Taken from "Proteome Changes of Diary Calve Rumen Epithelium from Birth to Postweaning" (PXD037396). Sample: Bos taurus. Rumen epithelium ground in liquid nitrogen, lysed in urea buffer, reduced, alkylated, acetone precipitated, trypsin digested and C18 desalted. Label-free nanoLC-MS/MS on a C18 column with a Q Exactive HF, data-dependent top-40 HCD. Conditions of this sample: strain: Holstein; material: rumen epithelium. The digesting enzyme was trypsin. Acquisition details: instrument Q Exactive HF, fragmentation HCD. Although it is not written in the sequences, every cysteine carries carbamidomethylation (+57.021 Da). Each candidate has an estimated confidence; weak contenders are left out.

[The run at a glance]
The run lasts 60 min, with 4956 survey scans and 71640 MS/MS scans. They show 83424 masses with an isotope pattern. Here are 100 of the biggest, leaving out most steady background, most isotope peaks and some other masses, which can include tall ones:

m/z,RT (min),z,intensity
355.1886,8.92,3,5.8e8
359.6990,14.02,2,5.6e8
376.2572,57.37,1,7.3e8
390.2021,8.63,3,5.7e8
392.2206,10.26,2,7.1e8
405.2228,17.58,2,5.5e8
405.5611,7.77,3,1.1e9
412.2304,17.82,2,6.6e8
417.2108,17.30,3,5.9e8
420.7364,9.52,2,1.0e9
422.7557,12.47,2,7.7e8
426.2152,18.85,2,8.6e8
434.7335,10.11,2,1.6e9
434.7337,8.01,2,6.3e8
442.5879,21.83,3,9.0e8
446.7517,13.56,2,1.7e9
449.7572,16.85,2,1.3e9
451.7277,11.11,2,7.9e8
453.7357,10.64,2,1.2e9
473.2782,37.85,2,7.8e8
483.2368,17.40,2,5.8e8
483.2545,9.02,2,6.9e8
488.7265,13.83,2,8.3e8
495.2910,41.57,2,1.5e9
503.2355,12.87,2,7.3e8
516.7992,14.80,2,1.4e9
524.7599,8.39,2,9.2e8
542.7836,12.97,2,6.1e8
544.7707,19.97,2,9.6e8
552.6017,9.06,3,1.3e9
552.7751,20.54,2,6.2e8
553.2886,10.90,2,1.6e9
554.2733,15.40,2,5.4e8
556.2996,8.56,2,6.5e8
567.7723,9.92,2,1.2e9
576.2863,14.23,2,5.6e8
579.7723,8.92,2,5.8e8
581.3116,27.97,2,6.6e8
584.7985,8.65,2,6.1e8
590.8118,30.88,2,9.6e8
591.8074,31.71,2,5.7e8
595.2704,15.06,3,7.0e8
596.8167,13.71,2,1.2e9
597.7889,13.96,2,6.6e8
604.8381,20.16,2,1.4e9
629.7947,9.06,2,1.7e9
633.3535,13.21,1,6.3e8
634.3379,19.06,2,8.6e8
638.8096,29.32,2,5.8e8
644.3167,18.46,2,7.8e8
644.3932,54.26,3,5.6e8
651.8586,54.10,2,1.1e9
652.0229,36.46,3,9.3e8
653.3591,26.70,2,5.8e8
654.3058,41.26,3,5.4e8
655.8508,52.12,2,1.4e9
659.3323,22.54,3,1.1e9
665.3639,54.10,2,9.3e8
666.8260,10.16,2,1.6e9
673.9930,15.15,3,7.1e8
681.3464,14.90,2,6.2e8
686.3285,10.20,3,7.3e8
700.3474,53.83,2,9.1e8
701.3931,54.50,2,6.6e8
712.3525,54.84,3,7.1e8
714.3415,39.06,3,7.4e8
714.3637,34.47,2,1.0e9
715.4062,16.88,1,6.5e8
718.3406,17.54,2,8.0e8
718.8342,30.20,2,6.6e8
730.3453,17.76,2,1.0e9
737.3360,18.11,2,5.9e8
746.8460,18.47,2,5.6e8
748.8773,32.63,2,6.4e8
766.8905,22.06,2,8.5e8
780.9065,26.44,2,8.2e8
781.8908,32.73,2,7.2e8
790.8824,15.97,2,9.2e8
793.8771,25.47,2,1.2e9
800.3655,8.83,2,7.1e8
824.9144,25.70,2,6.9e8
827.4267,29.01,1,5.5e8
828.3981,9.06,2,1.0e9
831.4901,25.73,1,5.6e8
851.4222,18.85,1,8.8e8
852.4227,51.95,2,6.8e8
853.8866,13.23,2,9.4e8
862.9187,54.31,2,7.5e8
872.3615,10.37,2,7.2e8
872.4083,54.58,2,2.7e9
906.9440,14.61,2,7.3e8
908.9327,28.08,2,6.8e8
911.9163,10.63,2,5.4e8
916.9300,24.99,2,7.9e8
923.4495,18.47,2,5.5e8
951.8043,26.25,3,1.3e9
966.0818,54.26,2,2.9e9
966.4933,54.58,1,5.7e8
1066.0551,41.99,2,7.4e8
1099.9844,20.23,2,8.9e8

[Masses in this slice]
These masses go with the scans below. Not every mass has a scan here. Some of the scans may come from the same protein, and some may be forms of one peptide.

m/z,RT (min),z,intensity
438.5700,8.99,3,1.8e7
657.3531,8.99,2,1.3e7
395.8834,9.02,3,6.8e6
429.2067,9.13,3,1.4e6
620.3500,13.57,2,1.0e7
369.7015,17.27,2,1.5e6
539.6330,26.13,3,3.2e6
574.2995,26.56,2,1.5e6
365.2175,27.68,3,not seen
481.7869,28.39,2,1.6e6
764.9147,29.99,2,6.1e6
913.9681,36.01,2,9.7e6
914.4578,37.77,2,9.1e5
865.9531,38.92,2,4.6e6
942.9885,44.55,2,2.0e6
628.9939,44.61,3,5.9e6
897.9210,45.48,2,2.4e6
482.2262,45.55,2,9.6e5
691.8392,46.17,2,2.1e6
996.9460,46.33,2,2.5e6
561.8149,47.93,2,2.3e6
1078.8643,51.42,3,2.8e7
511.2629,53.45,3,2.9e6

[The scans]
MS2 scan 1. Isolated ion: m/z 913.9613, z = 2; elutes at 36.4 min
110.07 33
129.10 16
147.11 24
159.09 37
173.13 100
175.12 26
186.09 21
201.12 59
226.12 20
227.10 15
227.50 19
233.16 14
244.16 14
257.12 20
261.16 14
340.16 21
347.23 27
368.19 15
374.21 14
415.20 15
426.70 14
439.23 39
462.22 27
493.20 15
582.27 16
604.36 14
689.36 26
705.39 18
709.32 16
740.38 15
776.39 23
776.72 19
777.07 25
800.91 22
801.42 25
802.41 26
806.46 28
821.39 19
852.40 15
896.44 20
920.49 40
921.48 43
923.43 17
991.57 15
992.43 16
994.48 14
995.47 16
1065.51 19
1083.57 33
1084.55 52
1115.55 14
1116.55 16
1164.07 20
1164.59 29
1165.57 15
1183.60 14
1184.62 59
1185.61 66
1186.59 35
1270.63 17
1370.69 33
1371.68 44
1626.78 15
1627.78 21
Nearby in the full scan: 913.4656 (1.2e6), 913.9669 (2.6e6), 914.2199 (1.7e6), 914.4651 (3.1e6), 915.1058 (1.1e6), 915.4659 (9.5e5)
Peptide candidates:
1) TVAGGAWTYNTTSAVTVK, probability 99%
Annotated peaks:
y1-H2O+: 129.10
y1+: 147.11
immonium W: 159.09
a2+: 173.13
internal-AGG: 186.09
b2+: 201.12
a3+: 244.16
internal-AGGA: 257.12
y3+: 347.23
b5-H2O+: 368.19
b6-H2O+: 439.23
y6+: 604.36
y8+: 806.46
y9+: 920.49
y10+: 1083.57
y11+: 1184.62
y12+: 1370.69
y16+: 1626.78
y16+ iso1: 1627.78

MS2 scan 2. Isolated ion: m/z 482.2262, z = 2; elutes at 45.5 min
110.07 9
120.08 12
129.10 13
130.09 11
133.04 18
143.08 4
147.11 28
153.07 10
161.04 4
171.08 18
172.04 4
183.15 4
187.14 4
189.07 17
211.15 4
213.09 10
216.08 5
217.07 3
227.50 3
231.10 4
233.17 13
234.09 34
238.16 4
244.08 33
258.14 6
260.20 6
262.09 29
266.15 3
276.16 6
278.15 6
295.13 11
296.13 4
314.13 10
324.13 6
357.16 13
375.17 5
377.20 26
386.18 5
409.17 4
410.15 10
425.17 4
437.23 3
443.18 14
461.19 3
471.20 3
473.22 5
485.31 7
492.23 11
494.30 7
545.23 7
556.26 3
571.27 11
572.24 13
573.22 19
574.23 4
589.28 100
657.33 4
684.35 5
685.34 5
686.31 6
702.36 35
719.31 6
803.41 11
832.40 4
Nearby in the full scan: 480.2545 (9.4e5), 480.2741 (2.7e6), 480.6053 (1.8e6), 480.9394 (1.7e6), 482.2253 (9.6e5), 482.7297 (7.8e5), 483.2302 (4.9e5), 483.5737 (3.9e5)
Peptide candidates:
1) CTLPDTEK, probability 99%
Annotated peaks:
y1-H2O+: 129.10
y1-NH3+: 130.09
a1+: 133.04
y1+: 147.11
internal-PD: 213.09
a2+: 234.09
b2-H2O+: 244.08
y2-H2O+: 258.14
b2+: 262.09
y2+: 276.16
internal-PDT-H2O: 296.13
internal-PDT: 314.13
b3-H2O+: 357.16
b3+: 375.17
y3+: 377.20
internal-PDTE: 443.18
precursor-H2O++: 473.22
y4+: 492.23
y5-H2O+: 571.27
y5+: 589.28
y6-H2O+: 684.35
y6-NH3+: 685.34
y6+: 702.36
y7+: 803.41

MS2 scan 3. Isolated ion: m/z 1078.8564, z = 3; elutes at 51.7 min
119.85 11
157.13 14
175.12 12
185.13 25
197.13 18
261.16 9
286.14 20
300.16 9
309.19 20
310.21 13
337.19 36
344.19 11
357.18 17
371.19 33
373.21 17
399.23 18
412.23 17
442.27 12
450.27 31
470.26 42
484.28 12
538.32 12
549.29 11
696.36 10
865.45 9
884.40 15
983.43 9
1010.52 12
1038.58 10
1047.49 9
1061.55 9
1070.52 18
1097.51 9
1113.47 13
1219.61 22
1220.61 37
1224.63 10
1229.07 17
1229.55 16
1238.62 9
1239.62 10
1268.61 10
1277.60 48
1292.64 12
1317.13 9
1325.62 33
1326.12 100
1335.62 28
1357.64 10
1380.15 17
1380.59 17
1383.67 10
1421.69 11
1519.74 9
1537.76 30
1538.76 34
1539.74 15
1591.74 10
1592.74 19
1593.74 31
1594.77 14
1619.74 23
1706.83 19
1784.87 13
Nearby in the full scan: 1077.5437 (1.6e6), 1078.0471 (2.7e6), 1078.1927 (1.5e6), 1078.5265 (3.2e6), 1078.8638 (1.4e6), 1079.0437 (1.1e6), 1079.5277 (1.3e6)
Peptide candidates:
1) AIVDALPPPCESACTIPTDVDKWFHHQK at M+2, probability 90%
Annotated peaks:
a2+: 157.13
b2+: 185.13
internal-VDA: 286.14
internal-DAL: 300.16
b4+: 399.23
y3+: 412.23
a5+: 442.27
b5+: 470.26
y4+: 549.29
y5+: 696.36
y7+: 1010.52
y9+: 1224.63
y22-NH3++: 1317.13
y22++: 1325.62
y22++ iso1: 1326.12
y12-H2O+: 1519.74
y12+: 1537.76
y12+ iso1: 1538.76

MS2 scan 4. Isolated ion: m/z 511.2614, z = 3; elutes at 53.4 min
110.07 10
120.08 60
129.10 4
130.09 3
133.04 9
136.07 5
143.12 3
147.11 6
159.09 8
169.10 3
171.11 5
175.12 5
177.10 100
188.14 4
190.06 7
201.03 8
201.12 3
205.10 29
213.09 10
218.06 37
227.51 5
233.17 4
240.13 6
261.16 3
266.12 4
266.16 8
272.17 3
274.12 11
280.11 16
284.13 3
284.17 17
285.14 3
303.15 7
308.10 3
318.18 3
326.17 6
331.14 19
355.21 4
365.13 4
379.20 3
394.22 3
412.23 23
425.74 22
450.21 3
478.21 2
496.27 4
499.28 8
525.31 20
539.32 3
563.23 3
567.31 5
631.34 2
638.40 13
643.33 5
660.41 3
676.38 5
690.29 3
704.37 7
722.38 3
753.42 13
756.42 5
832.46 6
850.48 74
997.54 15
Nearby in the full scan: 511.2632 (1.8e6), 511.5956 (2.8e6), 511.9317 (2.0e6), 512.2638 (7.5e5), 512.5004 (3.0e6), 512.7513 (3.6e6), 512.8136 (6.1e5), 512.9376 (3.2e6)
Peptide candidates:
1) GFLGCFPDILGAHK, probability 99%
Annotated peaks:
immonium H: 110.07
immonium F: 120.08
y1-H2O+: 129.10
y1-NH3+: 130.09
immonium C(cam): 133.04
internal-LG-CO: 143.12
y1+: 147.11
internal-LG: 171.11
a2+: 177.10
internal-GC-CO: 190.06
b2+: 205.10
internal-PD: 213.09
internal-GC: 218.06
internal-FL: 261.16
internal-GAH: 266.12
y2-H2O+: 266.16
y2+: 284.17
b3+: 318.18
internal-PDI: 326.17
internal-LGC: 331.14
y3+: 355.21
internal-GCF: 365.13
internal-LGAH: 379.20
y4-H2O+: 394.22
y4+: 412.23
y8++: 425.74
internal-FLGC: 478.21
y9++: 499.28
y5+: 525.31
internal-PDILGA: 567.31
y6+: 638.40
y7+: 753.42
y8-H2O+: 832.46
y8+: 850.48
y9+: 997.54

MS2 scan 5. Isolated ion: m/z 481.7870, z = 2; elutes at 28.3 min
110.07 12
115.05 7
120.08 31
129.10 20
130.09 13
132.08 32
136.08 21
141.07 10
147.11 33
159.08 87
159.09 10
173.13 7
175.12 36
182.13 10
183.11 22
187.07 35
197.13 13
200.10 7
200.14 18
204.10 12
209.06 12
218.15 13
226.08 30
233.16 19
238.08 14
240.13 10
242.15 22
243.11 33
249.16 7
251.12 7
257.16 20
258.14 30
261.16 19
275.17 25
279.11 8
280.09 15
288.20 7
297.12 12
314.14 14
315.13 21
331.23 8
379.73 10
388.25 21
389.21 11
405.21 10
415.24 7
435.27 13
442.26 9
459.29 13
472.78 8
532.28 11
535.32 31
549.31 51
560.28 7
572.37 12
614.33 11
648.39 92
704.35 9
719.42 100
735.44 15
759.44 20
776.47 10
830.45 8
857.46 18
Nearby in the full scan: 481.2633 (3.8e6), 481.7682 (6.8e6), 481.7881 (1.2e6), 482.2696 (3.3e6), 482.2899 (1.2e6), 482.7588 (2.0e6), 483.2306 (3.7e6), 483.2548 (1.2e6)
Peptide candidates:
1) QVYIQLAK, probability 90%
Annotated peaks:
y1-H2O+: 129.10
y1-NH3+: 130.09
immonium Y: 136.08
y1+: 147.11
a2+: 200.14
y2+: 218.15
y3+: 331.23
y4-NH3+: 442.26
y4+: 459.29
precursor-H2O++: 472.78
y5+: 572.37
b5-H2O+: 614.33
y6+: 735.44
Probably co-isolated: NQAVNFLR, charge 2, m/z 481.26; its peaks: y1+ 175.12, b2+ 243.11, y2+ 288.20, b3+ 314.14, y3+ 435.27, y4+ 549.31, y5+ 648.39, y6+ 719.42

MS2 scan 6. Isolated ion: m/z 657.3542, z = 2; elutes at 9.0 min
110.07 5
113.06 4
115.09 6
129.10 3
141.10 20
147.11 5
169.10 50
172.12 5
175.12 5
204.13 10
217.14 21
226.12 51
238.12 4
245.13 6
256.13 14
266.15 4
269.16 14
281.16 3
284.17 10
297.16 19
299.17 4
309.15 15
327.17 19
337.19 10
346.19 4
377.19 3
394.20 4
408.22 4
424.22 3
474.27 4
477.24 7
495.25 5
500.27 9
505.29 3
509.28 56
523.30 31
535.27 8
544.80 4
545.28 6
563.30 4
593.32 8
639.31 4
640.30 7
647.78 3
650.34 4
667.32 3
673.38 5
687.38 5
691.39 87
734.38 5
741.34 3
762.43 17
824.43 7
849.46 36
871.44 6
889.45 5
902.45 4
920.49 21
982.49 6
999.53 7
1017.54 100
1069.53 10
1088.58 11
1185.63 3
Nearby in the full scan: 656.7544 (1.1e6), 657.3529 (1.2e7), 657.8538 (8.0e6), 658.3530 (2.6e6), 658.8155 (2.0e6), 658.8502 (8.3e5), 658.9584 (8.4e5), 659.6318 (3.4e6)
Peptide candidates:
1) GAPAPASAPAPAAHK, probability 99%
Annotated peaks:
immonium H: 110.07
y1-H2O+: 129.10
internal-AP-CO: 141.10
y1+: 147.11
internal-AP: 169.10
b3+: 226.12
internal-PAS-H2O: 238.12
internal-PAS: 256.13
a4+: 269.16
y2+: 284.17
b4+: 297.16
internal-APAS: 327.17
internal-APAP: 337.19
y7++: 346.19
internal-PAAH: 377.19
b5+: 394.20
internal-PAPAA: 408.22
internal-PAPAS: 424.22
internal-PAPASA: 495.25
y11-H2O++: 500.27
y11++: 509.28
y5+: 523.30
y12++: 544.80
internal-PAPAAH: 545.28
y13++: 593.32
y7+: 691.39
y8+: 762.43
y9+: 849.46
y10+: 920.49
y11-H2O+: 999.53
y11+: 1017.54
y12+: 1088.58
y13+: 1185.63

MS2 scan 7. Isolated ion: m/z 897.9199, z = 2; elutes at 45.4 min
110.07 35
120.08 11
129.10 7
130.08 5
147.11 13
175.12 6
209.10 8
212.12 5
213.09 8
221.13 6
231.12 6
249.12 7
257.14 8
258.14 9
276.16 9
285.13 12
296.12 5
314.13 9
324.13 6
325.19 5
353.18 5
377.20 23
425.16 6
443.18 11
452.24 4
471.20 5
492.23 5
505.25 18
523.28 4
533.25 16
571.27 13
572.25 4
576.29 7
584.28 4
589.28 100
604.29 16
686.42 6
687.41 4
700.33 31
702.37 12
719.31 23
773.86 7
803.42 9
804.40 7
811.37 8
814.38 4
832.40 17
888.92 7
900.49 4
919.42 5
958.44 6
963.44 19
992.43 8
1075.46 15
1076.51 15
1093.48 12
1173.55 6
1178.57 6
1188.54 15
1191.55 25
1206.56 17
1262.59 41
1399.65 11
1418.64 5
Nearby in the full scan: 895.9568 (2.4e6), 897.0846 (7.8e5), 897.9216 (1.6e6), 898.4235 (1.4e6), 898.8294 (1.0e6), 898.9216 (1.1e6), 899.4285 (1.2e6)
Compared with scan 2, the neutral mass is about 831.39 Da heavier. Recurring here: scan 2's y1+, y2+, y3+, y4+, y5+, y6+ and y7+. Moved by the same mass: scan 2's b2+ to 1093.48 (b9+ here), b3+ to 1206.56 (b10+ here).
Peptide candidates:
1) FTFHADICTLPDTEK, probability 99%
Annotated peaks:
immonium H: 110.07
immonium F: 120.08
y1-H2O+: 129.10
y1-NH3+: 130.08
y1+: 147.11
internal-HA: 209.10
internal-PD: 213.09
a2+: 221.13
b2-H2O+: 231.12
b2+: 249.12
internal-FH-CO: 257.14
y2-H2O+: 258.14
y2+: 276.16
internal-FH: 285.13
internal-PDT-H2O: 296.12
internal-PDT: 314.13
internal-HAD: 324.13
y3+: 377.20
internal-PDTE: 443.18
internal-FHAD: 471.20
y4+: 492.23
a4+: 505.25
b4+: 533.25
y5-H2O+: 571.27
y5-NH3+: 572.25
a5+: 576.29
y5+: 589.28
b5+: 604.29
y12++: 700.33
y6+: 702.37
b6+: 719.31
y13++: 773.86
y7+: 803.42
a7+: 804.40
b7+: 832.40
precursor-H2O++: 888.92
y8+: 963.44
b8+: 992.43
b9-H2O+: 1075.46
b9+: 1093.48
y10-H2O+: 1173.55
a10+: 1178.57
b10-H2O+: 1188.54
y10+: 1191.55
b10+: 1206.56
y11+: 1262.59
y12+: 1399.65
b12+: 1418.64

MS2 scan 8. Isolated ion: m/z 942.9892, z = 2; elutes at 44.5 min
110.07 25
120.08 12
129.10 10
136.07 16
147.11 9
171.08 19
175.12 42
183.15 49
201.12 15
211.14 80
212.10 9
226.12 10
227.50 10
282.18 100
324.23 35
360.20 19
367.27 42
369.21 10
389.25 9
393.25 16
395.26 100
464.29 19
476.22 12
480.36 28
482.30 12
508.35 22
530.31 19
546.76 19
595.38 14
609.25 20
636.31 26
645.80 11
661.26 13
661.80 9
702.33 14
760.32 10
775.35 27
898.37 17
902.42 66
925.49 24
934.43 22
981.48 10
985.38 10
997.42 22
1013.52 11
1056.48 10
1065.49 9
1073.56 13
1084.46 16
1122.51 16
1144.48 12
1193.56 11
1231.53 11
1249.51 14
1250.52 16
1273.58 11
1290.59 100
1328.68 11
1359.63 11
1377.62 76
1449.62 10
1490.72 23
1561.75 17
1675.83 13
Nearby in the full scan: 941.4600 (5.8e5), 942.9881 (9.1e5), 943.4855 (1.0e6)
Peptide candidates:
1) LPLAISPAGYPCDHVFK, probability 99%
Annotated peaks:
immonium H: 110.07
immonium F: 120.08
y1-H2O+: 129.10
immonium Y: 136.07
y1+: 147.11
a2+: 183.15
internal-IS: 201.12
b2+: 211.14
internal-PAG: 226.12
internal-PLA: 282.18
b3+: 324.23
a4+: 367.27
y3+: 393.25
b4+: 395.26
a5+: 480.36
internal-PLAIS: 482.30
b5+: 508.35
y4+: 530.31
b6+: 595.38
internal-PCDHV: 609.25
y11++: 645.80
y7+: 902.42
y8+: 1065.49
y9+: 1122.51
y10+: 1193.56
y11-NH3+: 1273.58
y11+: 1290.59
y12-H2O+: 1359.63
y12+: 1377.62
y13+: 1490.72
y14+: 1561.75

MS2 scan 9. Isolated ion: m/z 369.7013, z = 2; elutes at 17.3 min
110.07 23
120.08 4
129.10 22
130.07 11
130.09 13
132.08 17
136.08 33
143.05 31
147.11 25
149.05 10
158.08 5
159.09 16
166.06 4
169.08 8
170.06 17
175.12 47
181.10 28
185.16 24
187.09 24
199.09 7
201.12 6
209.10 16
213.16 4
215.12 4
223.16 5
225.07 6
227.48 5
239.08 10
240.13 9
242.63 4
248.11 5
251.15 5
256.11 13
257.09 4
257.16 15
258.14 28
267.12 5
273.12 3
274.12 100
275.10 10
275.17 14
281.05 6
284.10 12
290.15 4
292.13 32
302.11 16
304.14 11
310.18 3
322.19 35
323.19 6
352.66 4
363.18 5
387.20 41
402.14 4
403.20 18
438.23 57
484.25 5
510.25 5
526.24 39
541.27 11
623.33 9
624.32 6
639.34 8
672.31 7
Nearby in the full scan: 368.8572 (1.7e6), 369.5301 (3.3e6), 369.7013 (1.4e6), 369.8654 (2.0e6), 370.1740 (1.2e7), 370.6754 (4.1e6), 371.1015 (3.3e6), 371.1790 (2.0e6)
Peptide candidates: unidentified

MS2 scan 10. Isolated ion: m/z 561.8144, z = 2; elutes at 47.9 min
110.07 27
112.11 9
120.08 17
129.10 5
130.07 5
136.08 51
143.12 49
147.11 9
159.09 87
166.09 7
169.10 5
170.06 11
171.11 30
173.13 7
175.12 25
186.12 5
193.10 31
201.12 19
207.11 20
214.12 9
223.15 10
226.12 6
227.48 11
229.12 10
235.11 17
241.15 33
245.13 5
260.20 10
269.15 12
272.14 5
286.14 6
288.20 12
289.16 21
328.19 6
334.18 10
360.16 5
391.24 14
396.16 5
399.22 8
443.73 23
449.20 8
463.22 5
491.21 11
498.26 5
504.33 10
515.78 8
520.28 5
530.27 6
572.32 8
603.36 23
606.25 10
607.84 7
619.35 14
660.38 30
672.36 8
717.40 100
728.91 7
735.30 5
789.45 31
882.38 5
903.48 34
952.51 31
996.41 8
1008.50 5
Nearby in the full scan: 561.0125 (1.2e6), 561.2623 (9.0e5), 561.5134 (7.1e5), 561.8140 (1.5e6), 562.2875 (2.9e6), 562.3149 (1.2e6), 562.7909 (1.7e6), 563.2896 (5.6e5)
Peptide candidates:
1) AVYAVDLMLK, probability 99%
Annotated peaks:
y1-H2O+: 129.10
immonium Y: 136.08
a2+: 143.12
y1+: 147.11
b2+: 171.11
y2+: 260.20
internal-AVD: 286.14
internal-VDL: 328.19
b3+: 334.18
internal-DLM: 360.16
y3+: 391.24
internal-AVDL: 399.22
internal-YAVD: 449.20
y4+: 504.33
y5+: 619.35
y7+: 789.45
y8+: 952.51
Probably co-isolated: GYWGGPAFLR, charge 2, m/z 562.29; its peaks: y1+ 175.12, y2+ 288.20, y5+ 603.36, y6+ 660.38, y7+ 717.40, y8+ 903.48

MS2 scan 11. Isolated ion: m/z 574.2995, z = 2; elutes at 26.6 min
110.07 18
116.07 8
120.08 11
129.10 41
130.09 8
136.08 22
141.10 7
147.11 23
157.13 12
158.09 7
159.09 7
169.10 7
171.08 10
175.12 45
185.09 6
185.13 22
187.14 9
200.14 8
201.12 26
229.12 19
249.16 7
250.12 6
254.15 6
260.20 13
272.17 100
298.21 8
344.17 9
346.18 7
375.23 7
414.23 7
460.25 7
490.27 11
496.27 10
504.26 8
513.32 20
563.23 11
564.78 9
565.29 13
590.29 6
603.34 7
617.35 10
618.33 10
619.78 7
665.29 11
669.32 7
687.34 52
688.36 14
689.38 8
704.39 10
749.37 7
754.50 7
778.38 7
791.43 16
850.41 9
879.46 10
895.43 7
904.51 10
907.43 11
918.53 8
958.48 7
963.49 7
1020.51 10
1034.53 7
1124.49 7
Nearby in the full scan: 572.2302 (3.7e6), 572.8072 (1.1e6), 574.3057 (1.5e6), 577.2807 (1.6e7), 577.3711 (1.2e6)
Peptide candidates:
1) QDLSTLDVTR, probability 90%
Annotated peaks:
y1-NH3+: 158.09
y1+: 175.12
y3+: 375.23
y4+: 490.27
precursor-H2O++: 565.29
y5+: 603.34
y6+: 704.39
y7+: 791.43
y8+: 904.51

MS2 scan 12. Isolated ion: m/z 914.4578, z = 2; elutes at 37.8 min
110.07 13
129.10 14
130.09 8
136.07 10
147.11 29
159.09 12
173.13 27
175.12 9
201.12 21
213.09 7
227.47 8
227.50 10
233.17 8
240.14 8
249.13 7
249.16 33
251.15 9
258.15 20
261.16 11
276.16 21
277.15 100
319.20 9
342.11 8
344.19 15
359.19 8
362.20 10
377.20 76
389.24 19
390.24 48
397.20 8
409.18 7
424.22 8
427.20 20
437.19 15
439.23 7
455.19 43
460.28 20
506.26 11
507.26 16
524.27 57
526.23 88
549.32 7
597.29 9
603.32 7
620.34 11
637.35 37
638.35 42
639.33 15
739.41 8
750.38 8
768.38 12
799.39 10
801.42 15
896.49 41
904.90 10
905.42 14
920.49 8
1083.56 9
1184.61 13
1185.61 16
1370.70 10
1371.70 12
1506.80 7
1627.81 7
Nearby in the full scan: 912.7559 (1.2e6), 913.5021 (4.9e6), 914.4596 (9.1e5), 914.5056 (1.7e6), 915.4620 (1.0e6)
Peptide candidates:
1) TVAGGAWTYN[Deamidated]TTSAVTVK, probability 45%
Annotated peaks:
y1-NH3+: 130.09
immonium Y: 136.07
y1+: 147.11
immonium W: 159.09
a2+: 173.13
b2+: 201.12
b6-H2O+: 439.23
y14++: 750.38
y11+: 1185.61
y12+: 1371.70
y16+: 1627.81

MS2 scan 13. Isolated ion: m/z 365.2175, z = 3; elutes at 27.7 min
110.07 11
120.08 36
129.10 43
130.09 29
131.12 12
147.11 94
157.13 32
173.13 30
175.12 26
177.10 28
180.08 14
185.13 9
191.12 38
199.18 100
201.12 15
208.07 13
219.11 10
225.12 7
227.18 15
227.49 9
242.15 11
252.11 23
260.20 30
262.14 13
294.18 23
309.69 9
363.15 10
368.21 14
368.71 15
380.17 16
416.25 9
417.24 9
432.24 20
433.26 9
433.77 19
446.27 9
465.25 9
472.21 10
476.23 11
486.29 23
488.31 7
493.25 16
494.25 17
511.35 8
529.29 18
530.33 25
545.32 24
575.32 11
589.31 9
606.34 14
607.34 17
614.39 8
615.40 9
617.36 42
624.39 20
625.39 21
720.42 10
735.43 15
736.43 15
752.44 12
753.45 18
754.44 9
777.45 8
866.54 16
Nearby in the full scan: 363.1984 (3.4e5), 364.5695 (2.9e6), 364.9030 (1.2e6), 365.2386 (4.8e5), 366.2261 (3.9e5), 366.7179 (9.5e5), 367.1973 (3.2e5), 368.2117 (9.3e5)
Peptide candidates: none found

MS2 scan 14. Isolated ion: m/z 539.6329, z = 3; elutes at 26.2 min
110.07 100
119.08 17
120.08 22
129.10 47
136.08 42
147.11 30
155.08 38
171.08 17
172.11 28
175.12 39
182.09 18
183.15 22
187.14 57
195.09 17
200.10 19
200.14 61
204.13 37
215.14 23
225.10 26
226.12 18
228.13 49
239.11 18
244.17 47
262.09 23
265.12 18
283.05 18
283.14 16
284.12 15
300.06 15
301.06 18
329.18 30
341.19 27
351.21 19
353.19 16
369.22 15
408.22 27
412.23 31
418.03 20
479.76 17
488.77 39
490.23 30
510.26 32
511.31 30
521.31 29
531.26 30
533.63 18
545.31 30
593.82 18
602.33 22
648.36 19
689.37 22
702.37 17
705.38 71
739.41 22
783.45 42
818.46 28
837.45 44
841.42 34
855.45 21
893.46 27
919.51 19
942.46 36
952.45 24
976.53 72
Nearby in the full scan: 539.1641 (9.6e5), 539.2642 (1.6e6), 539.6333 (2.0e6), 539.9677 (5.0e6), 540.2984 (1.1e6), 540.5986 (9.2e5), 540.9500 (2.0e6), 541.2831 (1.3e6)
Peptide candidates:
1) QATINIGTIGHVAHGK, probability 99%
Annotated peaks:
immonium H: 110.07
y1-H2O+: 129.10
y1+: 147.11
a2+: 172.11
b2-H2O+: 182.09
b2+: 200.10
y2+: 204.13
b3-H2O+: 283.14
b3-NH3+: 284.12
internal-TIN: 329.18
y3+: 341.19
y7++: 353.19
y4+: 412.23
y10-H2O++: 479.76
y10++: 488.77
b5-H2O+: 510.26
y5+: 511.31
precursor-H2O+++: 533.63
y11++: 545.31
y12-NH3++: 593.82
y12++: 602.33
y6+: 648.36
y7+: 705.38
y8+: 818.46
y9+: 919.51
y10+: 976.53

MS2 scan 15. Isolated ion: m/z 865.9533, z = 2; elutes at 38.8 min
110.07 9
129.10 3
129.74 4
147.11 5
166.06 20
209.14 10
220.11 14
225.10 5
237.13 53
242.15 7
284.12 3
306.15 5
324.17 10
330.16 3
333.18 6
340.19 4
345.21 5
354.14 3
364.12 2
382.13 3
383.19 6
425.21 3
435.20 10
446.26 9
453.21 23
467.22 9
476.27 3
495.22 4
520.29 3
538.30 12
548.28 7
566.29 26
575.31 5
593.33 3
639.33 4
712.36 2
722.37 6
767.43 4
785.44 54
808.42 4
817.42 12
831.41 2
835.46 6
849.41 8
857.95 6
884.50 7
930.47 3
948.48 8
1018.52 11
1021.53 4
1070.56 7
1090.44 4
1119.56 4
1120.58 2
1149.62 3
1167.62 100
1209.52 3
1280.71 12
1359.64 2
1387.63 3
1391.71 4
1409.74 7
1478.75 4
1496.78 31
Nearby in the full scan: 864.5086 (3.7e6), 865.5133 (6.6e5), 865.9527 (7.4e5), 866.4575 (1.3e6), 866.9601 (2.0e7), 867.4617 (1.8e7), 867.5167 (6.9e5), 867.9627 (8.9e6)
Peptide candidates:
1) IQEQLTPSQMVSLEK, probability 90%
Annotated peaks:
y1-H2O+: 129.10
y1+: 147.11
b2+: 242.15
y4+: 476.27
y9+: 1018.52

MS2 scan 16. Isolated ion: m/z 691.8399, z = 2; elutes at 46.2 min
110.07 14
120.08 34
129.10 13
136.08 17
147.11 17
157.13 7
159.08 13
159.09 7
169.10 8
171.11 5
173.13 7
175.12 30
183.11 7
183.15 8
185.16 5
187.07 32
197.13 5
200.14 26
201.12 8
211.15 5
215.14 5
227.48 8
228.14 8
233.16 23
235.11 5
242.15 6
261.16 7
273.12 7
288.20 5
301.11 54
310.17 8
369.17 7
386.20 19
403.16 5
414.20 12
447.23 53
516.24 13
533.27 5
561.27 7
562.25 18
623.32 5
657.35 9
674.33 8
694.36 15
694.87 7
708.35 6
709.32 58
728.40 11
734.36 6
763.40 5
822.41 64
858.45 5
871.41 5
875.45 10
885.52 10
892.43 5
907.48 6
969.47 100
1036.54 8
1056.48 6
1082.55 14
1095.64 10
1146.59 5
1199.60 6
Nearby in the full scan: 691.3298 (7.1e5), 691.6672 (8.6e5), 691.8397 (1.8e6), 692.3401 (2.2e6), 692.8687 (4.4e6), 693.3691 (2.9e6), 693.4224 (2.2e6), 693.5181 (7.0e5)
Peptide candidates:
1) GENIFIFDGSQR, probability 99%
Annotated peaks:
immonium F: 120.08
a2+: 159.08
y1+: 175.12
b2+: 187.07
internal-NI-CO: 200.14
internal-NI: 228.14
internal-IF-CO: 233.16
internal-IF: 261.16
a3+: 273.12
b3+: 301.11
a4+: 386.20
b4+: 414.20
y4+: 447.23
y9-NH3++: 533.27
b5+: 561.27
y5+: 562.25
y6+: 709.32
y7+: 822.41
y8+: 969.47
y9+: 1082.55

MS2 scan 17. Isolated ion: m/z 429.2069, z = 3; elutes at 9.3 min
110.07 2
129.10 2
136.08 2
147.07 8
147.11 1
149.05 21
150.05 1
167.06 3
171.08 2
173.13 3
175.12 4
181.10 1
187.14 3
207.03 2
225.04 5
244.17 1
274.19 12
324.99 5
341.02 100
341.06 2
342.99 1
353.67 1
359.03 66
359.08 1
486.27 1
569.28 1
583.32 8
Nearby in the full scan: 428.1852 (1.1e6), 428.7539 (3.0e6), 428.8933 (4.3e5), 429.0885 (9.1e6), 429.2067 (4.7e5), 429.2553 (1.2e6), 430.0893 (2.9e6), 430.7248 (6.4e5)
Peptide candidates: not identified

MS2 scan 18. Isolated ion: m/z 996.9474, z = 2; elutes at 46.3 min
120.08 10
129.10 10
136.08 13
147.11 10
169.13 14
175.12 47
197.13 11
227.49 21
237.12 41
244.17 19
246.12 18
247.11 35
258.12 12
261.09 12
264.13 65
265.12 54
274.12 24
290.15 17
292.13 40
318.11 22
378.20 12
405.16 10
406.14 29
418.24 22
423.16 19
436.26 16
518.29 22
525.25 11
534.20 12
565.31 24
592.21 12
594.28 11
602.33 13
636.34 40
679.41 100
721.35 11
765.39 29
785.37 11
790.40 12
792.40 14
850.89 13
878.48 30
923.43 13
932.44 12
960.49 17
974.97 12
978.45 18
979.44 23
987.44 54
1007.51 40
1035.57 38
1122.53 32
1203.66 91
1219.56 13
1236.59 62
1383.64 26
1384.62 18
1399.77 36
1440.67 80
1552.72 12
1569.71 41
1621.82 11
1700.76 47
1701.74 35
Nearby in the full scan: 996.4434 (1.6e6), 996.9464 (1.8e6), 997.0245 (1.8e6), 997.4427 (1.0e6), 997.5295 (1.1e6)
Peptide candidates:
1) QYMEGFNDELEAFKDR at M+1, probability 99%
Annotated peaks:
immonium F: 120.08
immonium Y: 136.08
y1+: 175.12
internal-ME: 261.09
a2+: 264.13
b2-H2O+: 274.12
y2+: 290.15
b2+: 292.13
internal-MEG: 318.11
b3-H2O+: 405.16
b3-NH3+: 406.14
y3+: 418.24
b3+: 423.16
b4-H2O+: 534.20
y4+: 565.31
b5-NH3+: 592.21
y5+: 636.34
y6+: 765.39
y13++: 785.37
y14++: 850.89
y7+: 878.48
precursor-H2O++: 987.44
y8+: 1007.51
y9+: 1122.53
y10-NH3+: 1219.56
y10+: 1236.59
y11+: 1383.64
y12+: 1440.67
y13+: 1569.71
y14+: 1700.76

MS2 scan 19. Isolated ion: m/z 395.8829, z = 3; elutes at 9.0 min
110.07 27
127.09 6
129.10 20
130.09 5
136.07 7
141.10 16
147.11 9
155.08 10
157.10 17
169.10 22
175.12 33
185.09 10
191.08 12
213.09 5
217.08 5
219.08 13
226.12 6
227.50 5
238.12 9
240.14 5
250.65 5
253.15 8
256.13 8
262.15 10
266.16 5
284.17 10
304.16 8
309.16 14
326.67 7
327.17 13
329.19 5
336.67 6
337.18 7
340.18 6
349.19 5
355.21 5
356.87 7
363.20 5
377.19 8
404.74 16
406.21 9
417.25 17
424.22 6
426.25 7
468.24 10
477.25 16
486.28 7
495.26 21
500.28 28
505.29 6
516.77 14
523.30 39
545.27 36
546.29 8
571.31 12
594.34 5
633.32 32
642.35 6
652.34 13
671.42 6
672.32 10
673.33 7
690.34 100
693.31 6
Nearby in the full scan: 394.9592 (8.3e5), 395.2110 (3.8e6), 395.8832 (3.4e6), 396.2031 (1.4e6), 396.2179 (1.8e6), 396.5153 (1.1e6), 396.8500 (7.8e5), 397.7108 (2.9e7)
Relative to scan 6, this peptide measures about 128.07 Da lighter. The peaks in common include scan 6's y1+, y2+ and y5+.
Peptide candidates:
1) PAPASAPAPAAHK, probability 99%
Annotated peaks:
immonium H: 110.07
y1-H2O+: 129.10
y1-NH3+: 130.09
a2+: 141.10
y1+: 147.11
b2+: 169.10
internal-PAS-H2O: 238.12
internal-APA: 240.14
internal-PAS: 256.13
y5++: 262.15
y2-H2O+: 266.16
y2+: 284.17
internal-APAS: 327.17
b4+: 337.18
y3+: 355.21
internal-PAAH: 377.19
b5-H2O+: 406.21
b5+: 424.22
y4+: 426.25
b6-H2O+: 477.25
b6+: 495.26
y5+: 523.30
y6+: 594.34

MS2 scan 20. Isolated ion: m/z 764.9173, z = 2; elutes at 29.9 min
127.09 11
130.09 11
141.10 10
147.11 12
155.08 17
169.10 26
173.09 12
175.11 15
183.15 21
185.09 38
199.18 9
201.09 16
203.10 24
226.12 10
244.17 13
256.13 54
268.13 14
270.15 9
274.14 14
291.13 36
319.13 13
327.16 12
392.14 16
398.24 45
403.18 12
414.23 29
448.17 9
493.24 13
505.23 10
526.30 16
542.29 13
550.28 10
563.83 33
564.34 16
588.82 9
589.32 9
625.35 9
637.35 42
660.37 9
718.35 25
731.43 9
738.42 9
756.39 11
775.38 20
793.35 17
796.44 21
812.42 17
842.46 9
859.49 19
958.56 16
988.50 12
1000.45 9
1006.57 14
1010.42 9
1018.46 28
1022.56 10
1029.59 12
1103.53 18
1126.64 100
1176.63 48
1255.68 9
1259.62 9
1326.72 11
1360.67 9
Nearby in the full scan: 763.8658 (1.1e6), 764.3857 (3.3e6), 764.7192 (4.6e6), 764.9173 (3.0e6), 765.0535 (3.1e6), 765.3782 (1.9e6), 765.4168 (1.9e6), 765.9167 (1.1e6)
Peptide candidates:
1) TTAEPAVQQTLLEK, probability 99%
Annotated peaks:
y1-NH3+: 130.09
y1+: 147.11
a2+: 175.11
b2-H2O+: 185.09
b2+: 203.10
b3-H2O+: 256.13
b3+: 274.14
b4+: 403.18
y10++: 563.83
y6+: 731.43
y7-NH3+: 842.46
y7+: 859.49
y8+: 958.56
y9+: 1029.59
y10+: 1126.64
y11+: 1255.68
y12+: 1326.72

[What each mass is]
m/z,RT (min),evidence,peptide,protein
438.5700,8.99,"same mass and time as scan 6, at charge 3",GAPAPASAPAPAAHK,H1-10
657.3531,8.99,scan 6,GAPAPASAPAPAAHK,H1-10
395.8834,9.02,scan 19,PAPASAPAPAAHK,H1-10
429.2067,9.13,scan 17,unassigned,-
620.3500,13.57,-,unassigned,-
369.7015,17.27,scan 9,unassigned,-
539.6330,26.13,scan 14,QATINIGTIGHVAHGK,EIF2S3
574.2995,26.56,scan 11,QDLSTLDVTR,a variant or close relative of EIF2S3
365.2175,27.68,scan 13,unassigned,-
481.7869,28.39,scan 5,QVYIQLAK,TFAM
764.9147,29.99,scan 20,TTAEPAVQQTLLEK,CD99
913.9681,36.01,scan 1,TVAGGAWTYNTTSAVTVK,RPL37A
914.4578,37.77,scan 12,TVAGGAWTYN[Deamidated]TTSAVTVK (only a guess),"RPL37A, if the peptide is right"
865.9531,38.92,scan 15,IQEQLTPSQMVSLEK,TFAM
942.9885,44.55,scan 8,LPLAISPAGYPCDHVFK,TTLL12
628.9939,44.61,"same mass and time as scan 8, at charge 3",LPLAISPAGYPCDHVFK,TTLL12
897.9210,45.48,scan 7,FTFHADICTLPDTEK,ALB
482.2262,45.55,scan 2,CTLPDTEK,ALB
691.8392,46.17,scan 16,GENIFIFDGSQR,CD47
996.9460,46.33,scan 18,QYMEGFNDELEAFKDR at M+1,CDC37
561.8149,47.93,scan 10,AVYAVDLMLK,TTLL12
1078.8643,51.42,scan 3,AIVDALPPPCESACTIPTDVDKWFHHQK at M+2,PPA1
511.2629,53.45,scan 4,GFLGCFPDILGAHK,SNX9

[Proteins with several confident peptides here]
- Scans 2 and 7: 2 peptides of Albumin (ALB, P02769). These scans cover residues 530-544 of its 607 residues.
- Scans 5 and 15: 2 peptides of Transcription factor A, mitochondrial (TFAM, Q0II87). These scans cover residues 117-131 and 198-205 of its 246 residues.
- Scans 6 and 19: 2 peptides of H1.10 linker histone (H1-10, F1MMU4). These scans cover residues 266-280 of its 350 residues.
- Scans 8 and 10: 2 peptides of Tubulin tyrosine ligase like 12 (TTLL12, Q08E58). These scans cover residues 301-317 and 590-599 of its 655 residues.
- Scans 11 and 14: 2 peptides of Eukaryotic translation initiation factor 2 subunit 3 (EIF2S3, Q2KHU8) or of its close relatives.